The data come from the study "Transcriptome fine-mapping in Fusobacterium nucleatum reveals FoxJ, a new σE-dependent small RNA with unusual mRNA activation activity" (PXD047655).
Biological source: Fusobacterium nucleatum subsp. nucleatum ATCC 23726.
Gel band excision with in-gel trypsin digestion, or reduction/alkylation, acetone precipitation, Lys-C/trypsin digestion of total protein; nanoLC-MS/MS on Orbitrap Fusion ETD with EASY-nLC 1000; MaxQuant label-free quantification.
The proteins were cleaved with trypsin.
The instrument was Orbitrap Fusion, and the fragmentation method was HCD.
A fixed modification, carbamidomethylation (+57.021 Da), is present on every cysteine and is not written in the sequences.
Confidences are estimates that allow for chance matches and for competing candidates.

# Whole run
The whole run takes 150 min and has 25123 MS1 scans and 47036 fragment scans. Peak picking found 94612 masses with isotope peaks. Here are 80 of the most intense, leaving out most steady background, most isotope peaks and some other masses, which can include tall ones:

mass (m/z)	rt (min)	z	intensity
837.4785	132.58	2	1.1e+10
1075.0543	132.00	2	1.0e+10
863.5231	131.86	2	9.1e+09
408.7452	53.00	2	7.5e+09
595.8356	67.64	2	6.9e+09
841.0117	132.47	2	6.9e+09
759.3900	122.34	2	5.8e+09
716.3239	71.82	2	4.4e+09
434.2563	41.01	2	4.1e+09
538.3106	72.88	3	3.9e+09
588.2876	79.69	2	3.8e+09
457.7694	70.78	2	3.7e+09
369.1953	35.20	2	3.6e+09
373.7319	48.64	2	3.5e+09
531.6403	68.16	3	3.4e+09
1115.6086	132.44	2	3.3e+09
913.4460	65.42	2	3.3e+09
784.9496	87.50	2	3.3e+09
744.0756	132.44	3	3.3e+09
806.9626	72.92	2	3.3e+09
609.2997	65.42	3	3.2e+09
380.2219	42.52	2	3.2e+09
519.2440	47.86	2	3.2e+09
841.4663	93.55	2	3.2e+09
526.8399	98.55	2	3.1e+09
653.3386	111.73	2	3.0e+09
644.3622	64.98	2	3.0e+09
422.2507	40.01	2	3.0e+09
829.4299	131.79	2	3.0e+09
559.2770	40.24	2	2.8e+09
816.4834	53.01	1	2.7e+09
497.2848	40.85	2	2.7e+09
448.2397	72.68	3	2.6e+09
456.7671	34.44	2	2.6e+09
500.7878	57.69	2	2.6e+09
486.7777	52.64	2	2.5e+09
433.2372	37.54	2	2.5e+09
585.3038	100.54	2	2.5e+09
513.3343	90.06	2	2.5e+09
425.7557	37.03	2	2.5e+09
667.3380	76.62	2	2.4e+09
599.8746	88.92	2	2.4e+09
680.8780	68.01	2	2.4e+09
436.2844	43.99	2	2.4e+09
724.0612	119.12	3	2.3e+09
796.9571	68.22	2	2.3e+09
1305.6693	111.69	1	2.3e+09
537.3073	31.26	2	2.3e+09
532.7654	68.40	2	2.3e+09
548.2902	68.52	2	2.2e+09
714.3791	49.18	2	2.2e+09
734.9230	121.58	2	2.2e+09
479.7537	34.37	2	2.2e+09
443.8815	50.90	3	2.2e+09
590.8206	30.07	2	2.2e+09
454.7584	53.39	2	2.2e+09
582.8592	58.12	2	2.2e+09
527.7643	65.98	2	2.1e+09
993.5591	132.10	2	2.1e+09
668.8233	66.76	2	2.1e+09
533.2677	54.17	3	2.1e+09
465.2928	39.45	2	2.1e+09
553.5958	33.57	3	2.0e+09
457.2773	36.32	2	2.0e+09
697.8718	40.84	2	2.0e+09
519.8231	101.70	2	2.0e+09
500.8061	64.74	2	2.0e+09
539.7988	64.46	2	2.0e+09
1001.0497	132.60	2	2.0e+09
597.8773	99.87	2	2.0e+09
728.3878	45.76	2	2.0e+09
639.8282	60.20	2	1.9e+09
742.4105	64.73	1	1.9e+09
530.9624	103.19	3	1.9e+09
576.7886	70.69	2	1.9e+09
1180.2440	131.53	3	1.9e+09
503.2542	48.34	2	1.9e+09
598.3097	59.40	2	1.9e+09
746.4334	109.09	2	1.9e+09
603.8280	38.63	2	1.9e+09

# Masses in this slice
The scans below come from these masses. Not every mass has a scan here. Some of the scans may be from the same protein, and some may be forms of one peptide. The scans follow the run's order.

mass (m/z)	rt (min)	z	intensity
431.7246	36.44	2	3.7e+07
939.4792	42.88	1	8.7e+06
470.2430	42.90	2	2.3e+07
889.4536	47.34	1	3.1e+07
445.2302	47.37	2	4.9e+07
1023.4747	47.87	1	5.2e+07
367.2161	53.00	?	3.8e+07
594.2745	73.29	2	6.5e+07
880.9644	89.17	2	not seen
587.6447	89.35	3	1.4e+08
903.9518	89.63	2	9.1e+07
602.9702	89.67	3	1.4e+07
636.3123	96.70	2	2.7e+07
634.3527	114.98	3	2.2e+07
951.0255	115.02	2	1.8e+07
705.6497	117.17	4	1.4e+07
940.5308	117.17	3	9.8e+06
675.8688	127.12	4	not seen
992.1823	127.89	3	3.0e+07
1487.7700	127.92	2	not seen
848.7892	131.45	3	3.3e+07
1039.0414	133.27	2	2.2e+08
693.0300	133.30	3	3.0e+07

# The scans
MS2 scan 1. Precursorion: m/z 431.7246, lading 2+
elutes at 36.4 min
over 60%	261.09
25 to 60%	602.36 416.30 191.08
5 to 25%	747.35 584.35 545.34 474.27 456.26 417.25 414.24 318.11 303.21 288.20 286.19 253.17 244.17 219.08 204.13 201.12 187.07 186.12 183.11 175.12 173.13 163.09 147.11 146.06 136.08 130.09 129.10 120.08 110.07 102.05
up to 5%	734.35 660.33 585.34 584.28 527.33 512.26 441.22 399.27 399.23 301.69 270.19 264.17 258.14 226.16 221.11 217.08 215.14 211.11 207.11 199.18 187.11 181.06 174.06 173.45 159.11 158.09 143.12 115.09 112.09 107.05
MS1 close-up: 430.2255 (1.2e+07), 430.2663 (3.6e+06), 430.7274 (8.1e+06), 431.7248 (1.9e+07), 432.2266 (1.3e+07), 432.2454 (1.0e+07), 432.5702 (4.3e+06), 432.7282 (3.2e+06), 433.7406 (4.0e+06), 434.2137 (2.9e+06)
Interpretation: YN[Ammonia-loss]GEIRK
Est. probability: 0.70
Protein: Phenylalanine--tRNA ligase beta subunit (pheT, Q8RHB5), if the peptide is right
Identified fragments:
102.05: immonium E
112.09: immonium R-NH3
129.10: y1-H2O
130.09: y1-NH3
136.08: immonium Y
147.11: y1
187.07: int(GE)
261.09: b2
264.17: y4-H2O++
270.19: int(IR)
286.19: y2-NH3
301.69: y5++
303.21: y2
318.11: b3
399.23: int(EIR)
399.27: y3-NH3
416.30: y3
456.26: int(GEIR)
527.33: y4-H2O
545.34: y4
584.35: y5-H2O
585.34: y5-NH3
602.36: y5

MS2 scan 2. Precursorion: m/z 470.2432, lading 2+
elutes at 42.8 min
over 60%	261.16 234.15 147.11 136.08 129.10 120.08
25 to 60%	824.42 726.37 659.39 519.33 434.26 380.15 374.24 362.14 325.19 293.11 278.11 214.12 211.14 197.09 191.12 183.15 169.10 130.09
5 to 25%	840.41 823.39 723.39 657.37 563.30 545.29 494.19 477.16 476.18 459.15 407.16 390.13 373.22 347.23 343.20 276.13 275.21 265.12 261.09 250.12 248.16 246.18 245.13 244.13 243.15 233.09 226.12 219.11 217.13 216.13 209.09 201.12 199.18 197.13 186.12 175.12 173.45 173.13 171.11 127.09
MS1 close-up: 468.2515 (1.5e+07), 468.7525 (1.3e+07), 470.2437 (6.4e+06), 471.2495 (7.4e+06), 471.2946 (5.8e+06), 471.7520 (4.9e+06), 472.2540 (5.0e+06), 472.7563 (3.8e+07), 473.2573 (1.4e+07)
Interpretation: VNYESISK
Est. probability: 0.99
Protein: Phenylalanine--tRNA ligase beta subunit (pheT, Q8RHB5)
Identified fragments:
129.10: y1-H2O
130.09: y1-NH3
136.08: immonium Y
147.11: y1
186.12: a2
197.09: b2-NH3
214.12: b2
216.13: y2-H2O
234.15: y2
347.23: y3
362.14: int(YES-H2O)
380.15: int(YES)
407.16: int(NYE)
434.26: y4
494.19: int(NYES)
545.29: y5-H2O
563.30: y5
726.37: y6
840.41: y7

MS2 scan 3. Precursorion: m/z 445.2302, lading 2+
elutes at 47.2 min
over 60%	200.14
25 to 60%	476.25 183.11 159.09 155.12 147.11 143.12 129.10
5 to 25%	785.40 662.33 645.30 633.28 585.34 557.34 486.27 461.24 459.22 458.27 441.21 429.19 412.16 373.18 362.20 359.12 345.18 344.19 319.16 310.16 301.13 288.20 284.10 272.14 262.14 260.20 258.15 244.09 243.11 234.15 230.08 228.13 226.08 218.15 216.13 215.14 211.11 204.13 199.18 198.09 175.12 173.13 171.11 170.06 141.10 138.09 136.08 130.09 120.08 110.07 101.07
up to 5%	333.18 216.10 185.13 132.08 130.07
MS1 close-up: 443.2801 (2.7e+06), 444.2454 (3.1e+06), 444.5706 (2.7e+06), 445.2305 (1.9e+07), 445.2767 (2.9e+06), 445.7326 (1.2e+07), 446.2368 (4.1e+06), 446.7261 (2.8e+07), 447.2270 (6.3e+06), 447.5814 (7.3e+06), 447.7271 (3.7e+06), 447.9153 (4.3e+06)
Interpretation: NLWNQSK
Est. probability: 0.99
Protein: Phenylalanine--tRNA ligase beta subunit (pheT, Q8RHB5)
Identified fragments:
101.07: immonium Q
129.10: y1-H2O
130.09: y1-NH3
147.11: y1
159.09: immonium W
200.14: a2
211.11: b2-NH3
216.13: y2-H2O
228.13: b2
234.15: y2
344.19: y3-H2O
345.18: y3-NH3
362.20: y3
429.19: int(WNQ)
459.22: y4-NH3
476.25: y4
645.30: y5-NH3
662.33: y5

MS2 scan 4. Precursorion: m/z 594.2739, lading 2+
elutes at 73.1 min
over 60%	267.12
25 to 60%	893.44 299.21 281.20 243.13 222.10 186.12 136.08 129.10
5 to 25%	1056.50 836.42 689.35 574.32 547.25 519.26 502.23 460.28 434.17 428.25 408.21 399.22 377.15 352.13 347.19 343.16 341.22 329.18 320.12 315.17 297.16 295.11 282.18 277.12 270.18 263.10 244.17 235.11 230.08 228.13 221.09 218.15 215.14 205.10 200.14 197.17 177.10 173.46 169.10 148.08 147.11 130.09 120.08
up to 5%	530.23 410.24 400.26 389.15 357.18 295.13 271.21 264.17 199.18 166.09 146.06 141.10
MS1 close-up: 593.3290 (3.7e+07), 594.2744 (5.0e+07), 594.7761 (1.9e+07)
Interpretation: MYGFDNIEAK
Est. probability: 0.99
Protein: Phenylalanine--tRNA ligase beta subunit (pheT, Q8RHB5)
Identified fragments:
120.08: immonium F
129.10: y1-H2O
130.09: y1-NH3
136.08: immonium Y
147.11: y1
200.14: y2-H2O
218.15: y2
267.12: a2
295.11: b2
320.12: int(GFD)
329.18: y3-H2O
343.16: int(DNI)
347.19: y3
352.13: b3
357.18: int(NIE)
377.15: int(FDN)
434.17: int(GFDN)
460.28: y4
574.32: y5
689.35: y6
836.42: y7
893.44: y8
1056.50: y9

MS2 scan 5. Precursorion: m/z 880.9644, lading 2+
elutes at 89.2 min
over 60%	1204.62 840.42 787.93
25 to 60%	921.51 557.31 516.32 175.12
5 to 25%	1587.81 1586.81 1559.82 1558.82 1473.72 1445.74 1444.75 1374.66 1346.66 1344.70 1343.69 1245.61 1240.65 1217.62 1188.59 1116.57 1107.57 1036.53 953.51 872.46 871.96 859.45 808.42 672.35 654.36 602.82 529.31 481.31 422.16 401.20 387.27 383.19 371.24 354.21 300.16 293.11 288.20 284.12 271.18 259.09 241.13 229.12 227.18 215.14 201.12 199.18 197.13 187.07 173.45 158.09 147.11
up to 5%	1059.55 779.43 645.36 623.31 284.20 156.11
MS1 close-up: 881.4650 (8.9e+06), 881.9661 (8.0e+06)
Interpretation: ADLTRPADIYEEVIR
Est. probability: 0.99
Protein: Phenylalanine--tRNA ligase beta subunit (pheT, Q8RHB5)
Identified fragments:
158.09: y1-NH3
175.12: y1
187.07: b2
197.13: int(LT-H2O)
201.12: int(DL-CO)
215.14: int(LT)
229.12: int(DL)
259.09: int(EE)
271.18: y2-NH3
284.12: int(PAD)
288.20: y2
293.11: int(YE)
300.16: b3
371.24: int(LTR)
383.19: b4-H2O
387.27: y3
401.20: b4
422.16: int(YEE)
516.32: y4
529.31: a5
557.31: b5
602.82: y10++
623.31: b11++
645.36: y5
654.36: b6
672.35: y11-NH3++
787.93: y13++
808.42: y6
840.42: b8
871.96: p-H2O++
872.46: p-NH3++
921.51: y7
953.51: b9
1036.53: y8
1107.57: y9
1116.57: b10
1204.62: y10
1217.62: a11
1245.61: b11
1343.69: y11-NH3
1344.70: y11-NH3 13C
1346.66: a12
1374.66: b12
1444.75: y12-NH3
1445.74: a13
1473.72: b13
1558.82: a14
1559.82: a14 13C
1586.81: b14
1587.81: b14 13C

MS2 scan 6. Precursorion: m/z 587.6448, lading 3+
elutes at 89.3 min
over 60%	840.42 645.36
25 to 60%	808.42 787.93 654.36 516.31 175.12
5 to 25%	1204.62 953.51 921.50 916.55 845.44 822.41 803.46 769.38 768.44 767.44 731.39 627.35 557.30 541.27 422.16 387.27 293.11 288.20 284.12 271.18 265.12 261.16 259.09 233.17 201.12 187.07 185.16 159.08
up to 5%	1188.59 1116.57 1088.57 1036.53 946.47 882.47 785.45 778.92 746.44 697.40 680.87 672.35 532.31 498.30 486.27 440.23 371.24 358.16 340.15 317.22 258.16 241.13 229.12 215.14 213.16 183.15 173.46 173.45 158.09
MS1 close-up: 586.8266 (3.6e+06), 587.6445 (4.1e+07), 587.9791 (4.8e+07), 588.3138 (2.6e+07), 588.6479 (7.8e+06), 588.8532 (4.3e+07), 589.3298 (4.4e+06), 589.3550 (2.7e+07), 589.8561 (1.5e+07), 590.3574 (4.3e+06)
Same neutral mass as scan 5, at another charge and at about the same time. Recurring here: that scan's y3, y4, y5, y6, y7, y8, y10 and y13++.
Interpretation: ADLTRPADIYEEVIR
Est. probability: 0.99
Protein: Phenylalanine--tRNA ligase beta subunit (pheT, Q8RHB5)
Identified fragments:
158.09: y1-NH3
159.08: a2
175.12: y1
185.16: int(VI-CO)
187.07: b2
201.12: int(DL-CO)
213.16: int(VI)
215.14: int(LT)
229.12: int(DL)
258.16: int(TR)
259.09: int(EE)
265.12: int(YE-CO)
271.18: y2-NH3
284.12: int(PAD)
288.20: y2
293.11: int(YE)
340.15: int(EEV-H2O)
358.16: int(EEV)
371.24: int(LTR)
387.27: y3
422.16: int(YEE)
440.23: int(RPAD)
486.27: int(DLTR)
498.30: y4-H2O
516.31: y4
557.30: b5
627.35: y5-H2O
645.36: y5
654.36: b6
672.35: y11-NH3++
680.87: y11++
731.39: y12++
778.92: y13-H2O++
787.93: y13++
808.42: y6
822.41: b8-H2O
840.42: b8
845.44: y14++
921.50: y7
953.51: b9
1036.53: y8
1088.57: a10
1116.57: b10
1204.62: y10

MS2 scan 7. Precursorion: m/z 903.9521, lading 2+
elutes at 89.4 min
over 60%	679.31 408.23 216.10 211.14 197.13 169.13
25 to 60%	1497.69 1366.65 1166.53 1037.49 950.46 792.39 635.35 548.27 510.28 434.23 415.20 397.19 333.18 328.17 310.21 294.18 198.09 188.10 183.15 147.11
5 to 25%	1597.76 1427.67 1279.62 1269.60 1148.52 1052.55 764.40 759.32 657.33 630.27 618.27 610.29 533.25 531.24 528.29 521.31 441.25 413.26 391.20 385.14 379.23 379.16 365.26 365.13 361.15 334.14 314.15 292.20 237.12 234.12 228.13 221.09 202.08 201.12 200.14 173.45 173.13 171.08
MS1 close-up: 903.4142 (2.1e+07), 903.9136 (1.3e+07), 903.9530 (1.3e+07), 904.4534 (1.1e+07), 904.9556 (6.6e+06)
Interpretation: IPVMSIESGEENINFK
Est. probability: 0.99
Protein: Phenylalanine--tRNA ligase beta subunit (pheT, Q8RHB5)
Identified fragments:
147.11: y1
183.15: a2
211.14: b2
292.20: b3-H2O
294.18: y2
310.21: b3
328.17: int(PVM)
391.20: y3-NH3
408.23: y3
413.26: a4
415.20: int(PVMS)
441.25: b4
510.28: b5-H2O
521.31: y4
528.29: b5
635.35: y5
657.33: int(PVMSIE)
764.40: y6
950.46: y8
1037.49: y9
1148.52: y10-H2O
1166.53: y10
1279.62: y11
1366.65: y12
1497.69: y13

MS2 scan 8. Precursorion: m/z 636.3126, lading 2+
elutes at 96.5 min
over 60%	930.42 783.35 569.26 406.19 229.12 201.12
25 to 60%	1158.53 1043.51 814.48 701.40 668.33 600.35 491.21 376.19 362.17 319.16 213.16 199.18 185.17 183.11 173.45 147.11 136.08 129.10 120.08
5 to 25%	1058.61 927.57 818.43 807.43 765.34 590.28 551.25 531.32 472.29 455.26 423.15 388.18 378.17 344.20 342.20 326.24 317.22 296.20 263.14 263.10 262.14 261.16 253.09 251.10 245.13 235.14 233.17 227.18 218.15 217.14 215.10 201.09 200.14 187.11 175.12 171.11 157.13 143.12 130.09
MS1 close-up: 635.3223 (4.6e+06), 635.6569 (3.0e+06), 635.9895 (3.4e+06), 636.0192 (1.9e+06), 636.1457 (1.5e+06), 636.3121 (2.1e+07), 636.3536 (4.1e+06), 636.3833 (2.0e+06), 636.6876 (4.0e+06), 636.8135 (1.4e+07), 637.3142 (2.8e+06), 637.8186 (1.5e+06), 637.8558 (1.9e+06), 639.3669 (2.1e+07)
Interpretation: IDIFDVYSGDK
Est. probability: 0.99
Protein: Phenylalanine--tRNA ligase beta subunit (pheT, Q8RHB5)
Identified fragments:
120.08: immonium F
129.10: y1-H2O
130.09: y1-NH3
136.08: immonium Y
147.11: y1
187.11: int(DV-CO)
201.12: a2
215.10: int(DV)
229.12: b2
233.17: int(IF-CO)
235.14: int(VY-CO)
251.10: int(YS)
261.16: int(IF)
262.14: y2
263.10: int(FD)
263.14: int(VY)
319.16: y3
342.20: b3
362.17: int(FDV)
376.19: int(DIF)
378.17: int(DVY)
388.18: y4-H2O
406.19: y4
423.15: int(YSGD)
491.21: int(DIFD)
551.25: y5-H2O
569.26: y5
668.33: y6
765.34: y7-H2O
783.35: y7
930.42: y8
1043.51: y9
1158.53: y10
Probable co-eluting peptide: LVMLLTGAPSIR [z=2] - y1 175.12, b2 213.16, b3 344.20, y4 472.29, y6 600.35, y7 701.40, y8 814.48, y9 927.57, y10 1058.61

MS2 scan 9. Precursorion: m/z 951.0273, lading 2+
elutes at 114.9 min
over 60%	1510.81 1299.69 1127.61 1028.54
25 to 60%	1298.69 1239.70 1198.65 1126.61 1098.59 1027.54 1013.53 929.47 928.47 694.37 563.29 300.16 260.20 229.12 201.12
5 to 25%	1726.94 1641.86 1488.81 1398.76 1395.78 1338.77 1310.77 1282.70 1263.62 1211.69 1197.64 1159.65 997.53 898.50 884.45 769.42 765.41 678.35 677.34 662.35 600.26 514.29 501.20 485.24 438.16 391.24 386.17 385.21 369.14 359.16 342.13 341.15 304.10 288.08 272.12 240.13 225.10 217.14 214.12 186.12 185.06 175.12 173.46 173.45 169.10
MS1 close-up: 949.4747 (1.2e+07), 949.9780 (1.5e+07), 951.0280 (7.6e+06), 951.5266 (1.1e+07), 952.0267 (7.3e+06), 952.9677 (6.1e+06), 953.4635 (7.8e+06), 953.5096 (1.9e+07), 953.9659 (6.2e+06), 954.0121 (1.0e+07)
Interpretation: DLAITLDRDILVGDMIK
Est. probability: 0.99
Protein: Phenylalanine--tRNA ligase beta subunit (pheT, Q8RHB5)
Identified fragments:
201.12: a2
229.12: b2
260.20: y2
272.12: int(VGD)
300.16: b3
304.10: int(GDM)
385.21: int(LVGD)
391.24: y3
514.29: b5
563.29: y5
662.35: y6
898.50: b8
1013.53: b9
1126.61: b10
1127.61: b10 13C
1159.65: y10
1239.70: b11
1310.77: a12
1338.77: b12
1395.78: b13
1488.81: y13
1510.81: b14
1641.86: b15

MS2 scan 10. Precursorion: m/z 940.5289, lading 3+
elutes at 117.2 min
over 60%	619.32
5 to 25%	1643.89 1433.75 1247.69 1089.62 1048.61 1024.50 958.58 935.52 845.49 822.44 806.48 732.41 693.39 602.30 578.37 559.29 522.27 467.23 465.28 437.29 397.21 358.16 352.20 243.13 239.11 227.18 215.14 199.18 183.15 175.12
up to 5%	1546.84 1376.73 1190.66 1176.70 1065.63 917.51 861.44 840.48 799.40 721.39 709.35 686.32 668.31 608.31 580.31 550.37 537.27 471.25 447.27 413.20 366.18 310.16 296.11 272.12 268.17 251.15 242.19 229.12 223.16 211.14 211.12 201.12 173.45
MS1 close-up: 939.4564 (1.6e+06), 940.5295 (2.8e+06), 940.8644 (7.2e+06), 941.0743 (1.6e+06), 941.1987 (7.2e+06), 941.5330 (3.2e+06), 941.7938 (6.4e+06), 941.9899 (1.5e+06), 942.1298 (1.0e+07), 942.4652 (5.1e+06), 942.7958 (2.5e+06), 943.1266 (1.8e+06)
Interpretation: ILTHLDIELKPLGEGTMLLIPPSYR
Est. probability: 0.99
Protein: Phenylalanine--tRNA ligase beta subunit (pheT, Q8RHB5)
Identified fragments:
175.12: y1
183.15: int(PL-CO)
199.18: a2
201.12: int(LD-CO)
211.12: int(TH-CO)
211.14: int(PL)
215.14: int(LT)
223.16: int(HL-CO)
227.18: b2
229.12: int(LD)
239.11: int(TH)
242.19: int(LK)
243.13: int(IE)
251.15: int(HL)
268.17: int(PLG)
310.16: y5++
352.20: int(LTH)
358.16: int(DIE)
366.18: int(HLD)
397.21: int(PLGE)
437.29: a4
447.27: b4-H2O
465.28: b4
467.23: int(THLD)
471.25: int(LDIE)
522.27: y4
550.37: a5
578.37: b5
602.30: y5-NH3
619.32: y5
693.39: b6
732.41: y6
806.48: b7
822.44: y15++
845.49: y7
917.51: b8-H2O
935.52: b8
958.58: y8
1048.61: b9
1089.62: y9
1176.70: b10
1190.66: y10
1247.69: y11
1376.73: y12
1433.75: y13
1546.84: y14
1643.89: y15

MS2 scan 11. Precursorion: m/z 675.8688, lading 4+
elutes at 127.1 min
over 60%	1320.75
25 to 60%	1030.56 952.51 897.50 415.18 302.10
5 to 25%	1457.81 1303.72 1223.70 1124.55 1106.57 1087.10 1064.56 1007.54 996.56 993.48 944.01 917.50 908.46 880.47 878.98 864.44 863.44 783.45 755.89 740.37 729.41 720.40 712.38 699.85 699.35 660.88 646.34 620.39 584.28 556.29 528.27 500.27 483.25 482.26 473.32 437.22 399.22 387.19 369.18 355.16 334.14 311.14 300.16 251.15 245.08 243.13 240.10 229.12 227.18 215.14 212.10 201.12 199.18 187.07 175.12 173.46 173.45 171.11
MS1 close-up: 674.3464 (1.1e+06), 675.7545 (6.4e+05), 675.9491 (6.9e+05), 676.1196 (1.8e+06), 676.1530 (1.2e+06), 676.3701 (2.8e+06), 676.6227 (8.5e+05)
Interpretation: IGEDIIGVFGELHPNLVNYFGIKR
Est. probability: 0.99
Protein: Phenylalanine--tRNA ligase beta subunit (pheT, Q8RHB5)
Identified fragments:
171.11: b2
175.12: y1
187.07: int(GE)
199.18: int(II-CO)
201.12: int(DI-CO)
212.10: int(PN)
215.14: int(EL-CO)
227.18: int(II)
229.12: int(DI)
243.13: int(EL)
245.08: int(ED)
251.15: int(LH)
300.16: b3
302.10: int(GED)
334.14: int(FGE)
387.19: a4
399.22: int(DIIG)
415.18: b4
437.22: int(GELH)
473.32: y4
500.27: a5
528.27: b5
620.39: y5
660.88: y11++
729.41: y12++
783.45: y6
878.98: y15++
880.47: y7-NH3
897.50: y7
944.01: y16-NH3++
952.51: y16++
996.56: y8
1030.56: y18++
1087.10: y19++
1223.70: y10
1303.72: y11-NH3
1320.75: y11
1457.81: y12

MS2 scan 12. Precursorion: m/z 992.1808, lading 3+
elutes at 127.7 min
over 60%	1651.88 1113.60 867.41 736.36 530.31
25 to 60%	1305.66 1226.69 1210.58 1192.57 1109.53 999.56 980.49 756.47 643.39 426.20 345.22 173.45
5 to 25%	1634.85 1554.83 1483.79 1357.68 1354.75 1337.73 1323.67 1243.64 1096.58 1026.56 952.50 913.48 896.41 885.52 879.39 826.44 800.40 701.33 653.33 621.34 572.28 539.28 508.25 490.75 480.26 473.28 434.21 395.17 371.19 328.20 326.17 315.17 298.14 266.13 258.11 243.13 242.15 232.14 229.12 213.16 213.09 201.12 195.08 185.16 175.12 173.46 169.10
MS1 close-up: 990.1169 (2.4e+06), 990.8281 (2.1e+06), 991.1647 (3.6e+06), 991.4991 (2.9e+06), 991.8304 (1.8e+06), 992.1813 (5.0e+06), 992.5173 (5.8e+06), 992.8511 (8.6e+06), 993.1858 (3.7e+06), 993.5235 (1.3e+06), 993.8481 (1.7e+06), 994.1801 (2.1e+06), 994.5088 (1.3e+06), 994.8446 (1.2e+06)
Interpretation: HQEIIDMIETLPAEQLNNELIGQLGR
Est. probability: 0.99
Protein: Tetratricopeptide repeat protein (HMPREF0397_0477, D5RB92)
Identified fragments:
169.10: int(PA)
175.12: y1
201.12: int(ID-CO)
229.12: int(ID)
232.14: y2
242.15: int(QL)
243.13: int(EI)
258.11: int(QE)
266.13: b2
298.14: int(PAE)
328.20: y3-NH3
345.22: y3
371.19: int(QEI)
395.17: b3
426.20: int(PAEQ)
434.21: b7++
473.28: y4
480.26: a4
490.75: b8++
508.25: b4
530.31: y5
539.28: int(PAEQL)
621.34: b5
643.39: y6
653.33: b11-H2O++
736.36: b6
756.47: y7
826.44: y15++
867.41: b7
885.52: y8
952.50: a8
980.49: b8
999.56: y9
1096.58: y10-NH3
1109.53: b9
1113.60: y10
1192.57: b10-H2O
1210.58: b10
1226.69: y11
1305.66: b11-H2O
1323.67: b11
1337.73: y12-NH3
1354.75: y12
1483.79: y13
1554.83: y14
1634.85: y15-NH3
1651.88: y15

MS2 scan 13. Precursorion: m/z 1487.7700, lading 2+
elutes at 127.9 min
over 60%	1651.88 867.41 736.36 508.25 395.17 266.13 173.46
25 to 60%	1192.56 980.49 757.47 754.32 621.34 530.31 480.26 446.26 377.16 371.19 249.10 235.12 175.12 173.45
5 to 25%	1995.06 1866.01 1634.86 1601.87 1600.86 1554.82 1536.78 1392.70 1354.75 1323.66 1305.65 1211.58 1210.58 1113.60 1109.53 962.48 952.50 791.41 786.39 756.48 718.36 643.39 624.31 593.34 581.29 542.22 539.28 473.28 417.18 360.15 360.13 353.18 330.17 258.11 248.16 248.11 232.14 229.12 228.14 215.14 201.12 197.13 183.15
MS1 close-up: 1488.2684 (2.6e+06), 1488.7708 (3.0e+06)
Same neutral mass as scan 12, in a different charge state and at about the same time. The peaks in common include that scan's y4, y5, y6, y7, y10, y12, y14 and y15.
Interpretation: HQEIIDMIETLPAEQLNNELIGQLGR
Est. probability: 0.99
Protein: Tetratricopeptide repeat protein (HMPREF0397_0477, D5RB92)
Identified fragments:
175.12: y1
197.13: int(TL-H2O)
201.12: int(ID-CO)
215.14: int(TL)
228.14: int(LN)
229.12: int(ID)
232.14: y2
248.11: b2-H2O
249.10: b2-NH3
258.11: int(QE)
266.13: b2
353.18: int(QEI-H2O)
371.19: int(QEI)
377.16: b3-H2O
395.17: b3
473.28: y4
480.26: a4
508.25: b4
530.31: y5
539.28: int(PAEQL)
593.34: a5
621.34: b5
643.39: y6
718.36: b6-H2O
736.36: b6
756.48: y7
867.41: b7
952.50: a8
962.48: b8-H2O
980.49: b8
1109.53: b9
1113.60: y10
1192.56: b10-H2O
1210.58: b10
1211.58: b10 13C
1305.65: b11-H2O
1323.66: b11
1354.75: y12
1554.82: y14
1634.86: y15-NH3
1651.88: y15
1866.01: y17
1995.06: y18

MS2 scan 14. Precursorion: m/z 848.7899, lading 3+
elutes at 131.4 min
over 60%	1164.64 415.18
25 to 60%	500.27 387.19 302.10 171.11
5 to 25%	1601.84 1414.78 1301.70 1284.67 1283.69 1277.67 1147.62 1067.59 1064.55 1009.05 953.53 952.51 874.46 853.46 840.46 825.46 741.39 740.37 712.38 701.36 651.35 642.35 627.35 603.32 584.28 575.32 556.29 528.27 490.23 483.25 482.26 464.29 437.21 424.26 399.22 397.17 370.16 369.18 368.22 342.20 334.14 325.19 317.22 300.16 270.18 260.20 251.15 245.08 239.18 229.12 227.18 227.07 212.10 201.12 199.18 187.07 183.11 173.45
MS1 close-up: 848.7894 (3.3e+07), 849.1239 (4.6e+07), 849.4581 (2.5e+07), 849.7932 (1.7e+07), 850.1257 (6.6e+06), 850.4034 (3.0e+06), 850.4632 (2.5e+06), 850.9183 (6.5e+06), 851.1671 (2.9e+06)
Relative to scan 11, this peptide measures about 156.10 Da lighter. The peaks in common include scan 11's b2, b3, b4 and b5. Moved by the same mass: that scan's y4 to 317.22 (y3 here), y5 to 464.29 (y4 here), y6 to 627.35 (y5 here), y7 to 741.39 (y6 here), y8 to 840.46 (y7 here).
Interpretation: IGEDIIGVFGELHPNLVNYFGIK
Est. probability: 0.99
Protein: Phenylalanine--tRNA ligase beta subunit (pheT, Q8RHB5)
Identified fragments:
171.11: b2
187.07: int(GE)
199.18: int(II-CO)
201.12: int(DI-CO)
212.10: int(PN)
227.07: int(ED-H2O)
227.18: int(II)
229.12: int(DI)
245.08: int(ED)
251.15: int(LH)
260.20: y2
270.18: int(IGV)
300.16: b3
302.10: int(GED)
317.22: y3
325.19: int(PNL)
334.14: int(FGE)
342.20: int(DII)
387.19: a4
397.17: b4-H2O
399.22: int(DIIG)
415.18: b4
424.26: int(PNLV)
437.21: int(GELH)
464.29: y4
500.27: a5
528.27: b5
627.35: y5
651.35: y11++
701.36: int(PNLVNY)
741.39: y6
840.46: y7
874.46: y15++
952.51: y17++
1009.05: y18++
1067.59: y9
1147.62: y10-NH3
1164.64: y10
1284.67: y11-NH3
1301.70: y11
1414.78: y12

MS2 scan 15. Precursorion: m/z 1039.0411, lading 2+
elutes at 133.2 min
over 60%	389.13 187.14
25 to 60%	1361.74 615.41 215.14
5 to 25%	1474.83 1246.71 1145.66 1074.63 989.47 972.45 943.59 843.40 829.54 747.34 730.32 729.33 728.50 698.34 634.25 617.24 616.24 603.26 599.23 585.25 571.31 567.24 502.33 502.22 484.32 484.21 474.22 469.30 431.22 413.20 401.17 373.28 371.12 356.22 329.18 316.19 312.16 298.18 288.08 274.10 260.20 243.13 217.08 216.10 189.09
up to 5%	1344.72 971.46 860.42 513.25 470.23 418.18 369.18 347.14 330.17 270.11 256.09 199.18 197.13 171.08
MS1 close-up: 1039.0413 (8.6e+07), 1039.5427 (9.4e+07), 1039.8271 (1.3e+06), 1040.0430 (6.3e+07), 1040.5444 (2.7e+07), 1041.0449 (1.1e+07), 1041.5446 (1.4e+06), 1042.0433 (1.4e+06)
Interpretation: TLTDGDIDTAMNTILELIK
Est. probability: 0.99
Protein: Phenylalanine--tRNA ligase beta subunit (pheT, Q8RHB5)
Identified fragments:
187.14: a2
189.09: int(TD-CO)
197.13: b2-H2O
215.14: b2
216.10: int(NT)
217.08: int(TD)
243.13: int(LE)
256.09: int(TDG-H2O)
260.20: y2
274.10: int(TDG)
288.08: int(DGD)
298.18: b3-H2O
312.16: int(LTD-H2O)
316.19: b3
329.18: int(NTI)
330.17: int(LTD)
347.14: int(MNT)
356.22: int(ILE)
373.28: y3
389.13: int(TDGD)
401.17: int(DGDI)
413.20: b4-H2O
418.18: int(TAMN)
431.22: b4
469.30: int(ILEL)
470.23: b5-H2O
484.32: y4-H2O
502.33: y4
585.25: b6-H2O
603.26: b6
615.41: y5
698.34: b7-H2O
728.50: y6
829.54: y7
943.59: y8
1074.63: y9
1145.66: y10
1246.71: y11
1344.72: y12-NH3
1361.74: y12
1474.83: y13

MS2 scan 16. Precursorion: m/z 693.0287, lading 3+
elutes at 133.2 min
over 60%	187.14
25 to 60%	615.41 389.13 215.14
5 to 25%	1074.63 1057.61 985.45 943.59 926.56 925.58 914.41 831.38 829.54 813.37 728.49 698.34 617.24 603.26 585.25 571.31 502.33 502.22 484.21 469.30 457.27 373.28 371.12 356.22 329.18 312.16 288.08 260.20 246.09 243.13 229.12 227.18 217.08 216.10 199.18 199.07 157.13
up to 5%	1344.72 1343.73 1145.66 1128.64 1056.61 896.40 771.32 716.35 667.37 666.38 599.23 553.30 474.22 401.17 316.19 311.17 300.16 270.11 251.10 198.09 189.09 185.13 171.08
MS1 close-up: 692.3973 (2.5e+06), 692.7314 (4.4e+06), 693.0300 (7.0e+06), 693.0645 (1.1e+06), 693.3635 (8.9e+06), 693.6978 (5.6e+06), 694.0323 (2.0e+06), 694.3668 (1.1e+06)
Same neutral mass as scan 15, in a different charge state and at about the same time. Shared peaks include that scan's y3, y4, y5, y6, y7, y8, y9 and y10.
Interpretation: TLTDGDIDTAMNTILELIK
Est. probability: 0.99
Protein: Phenylalanine--tRNA ligase beta subunit (pheT, Q8RHB5)
Identified fragments:
187.14: y3++
189.09: int(TD-CO)
198.09: int(NT-H2O)
199.07: int(TD-H2O)
199.18: int(IL-CO)
215.14: b2
216.10: int(NT)
217.08: int(TD)
227.18: int(IL)
229.12: int(DI)
243.13: int(LE)
246.09: int(MN)
260.20: y2
288.08: int(DGD)
311.17: int(NTI-H2O)
316.19: b3
329.18: int(NTI)
356.22: int(ILE)
373.28: y3
389.13: int(TDGD)
401.17: int(DGDI)
457.27: int(TILE)
469.30: int(ILEL)
502.33: y4
585.25: b6-H2O
603.26: b6
615.41: y5
698.34: b7-H2O
716.35: b7
728.49: y6
813.37: b8-H2O
829.54: y7
831.38: b8
914.41: b9-H2O
925.58: y8-H2O
926.56: y8-NH3
943.59: y8
985.45: b10-H2O
1056.61: y9-H2O
1057.61: y9-NH3
1074.63: y9
1128.64: y10-NH3
1145.66: y10
1343.73: y12-H2O
1344.72: y12-NH3

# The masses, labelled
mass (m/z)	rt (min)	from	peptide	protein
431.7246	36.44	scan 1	YN[Ammonia-loss]GEIRK (uncertain)	pheT, if the peptide is right
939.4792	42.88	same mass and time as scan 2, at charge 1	VNYESISK	pheT
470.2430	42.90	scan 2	VNYESISK	pheT
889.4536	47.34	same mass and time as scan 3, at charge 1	NLWNQSK	pheT
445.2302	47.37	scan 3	NLWNQSK	pheT
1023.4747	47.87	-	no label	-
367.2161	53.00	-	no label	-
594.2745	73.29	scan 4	MYGFDNIEAK	pheT
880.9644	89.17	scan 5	ADLTRPADIYEEVIR	pheT
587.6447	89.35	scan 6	ADLTRPADIYEEVIR	pheT
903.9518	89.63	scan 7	IPVMSIESGEENINFK	pheT
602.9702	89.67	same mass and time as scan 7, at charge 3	IPVMSIESGEENINFK	pheT
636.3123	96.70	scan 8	IDIFDVYSGDK	pheT
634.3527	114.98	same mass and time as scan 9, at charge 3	DLAITLDRDILVGDMIK	pheT
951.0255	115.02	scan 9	DLAITLDRDILVGDMIK	pheT
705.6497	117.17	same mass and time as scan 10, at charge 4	ILTHLDIELKPLGEGTMLLIPPSYR	pheT
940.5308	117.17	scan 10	ILTHLDIELKPLGEGTMLLIPPSYR	pheT
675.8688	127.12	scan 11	IGEDIIGVFGELHPNLVNYFGIKR	pheT
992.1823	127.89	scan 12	HQEIIDMIETLPAEQLNNELIGQLGR	Tetratricopeptide repeat protein (D5RB92)
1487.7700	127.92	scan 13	HQEIIDMIETLPAEQLNNELIGQLGR	Tetratricopeptide repeat protein (D5RB92)
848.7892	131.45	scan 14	IGEDIIGVFGELHPNLVNYFGIK	pheT
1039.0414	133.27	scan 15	TLTDGDIDTAMNTILELIK	pheT
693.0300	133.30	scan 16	TLTDGDIDTAMNTILELIK	pheT

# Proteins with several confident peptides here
- Scans 2, 3, 4, 5, 6, 7, 8, 9, 10, 11, 14, 15 and 16: 11 peptides of Phenylalanine--tRNA ligase beta subunit (pheT, Q8RHB5). These scans cover residues 429-494, 605-611, 655-678, 699-706, 713-729, 741-751 and 771-789 of its 798 residues. Scan 1 may belong here too.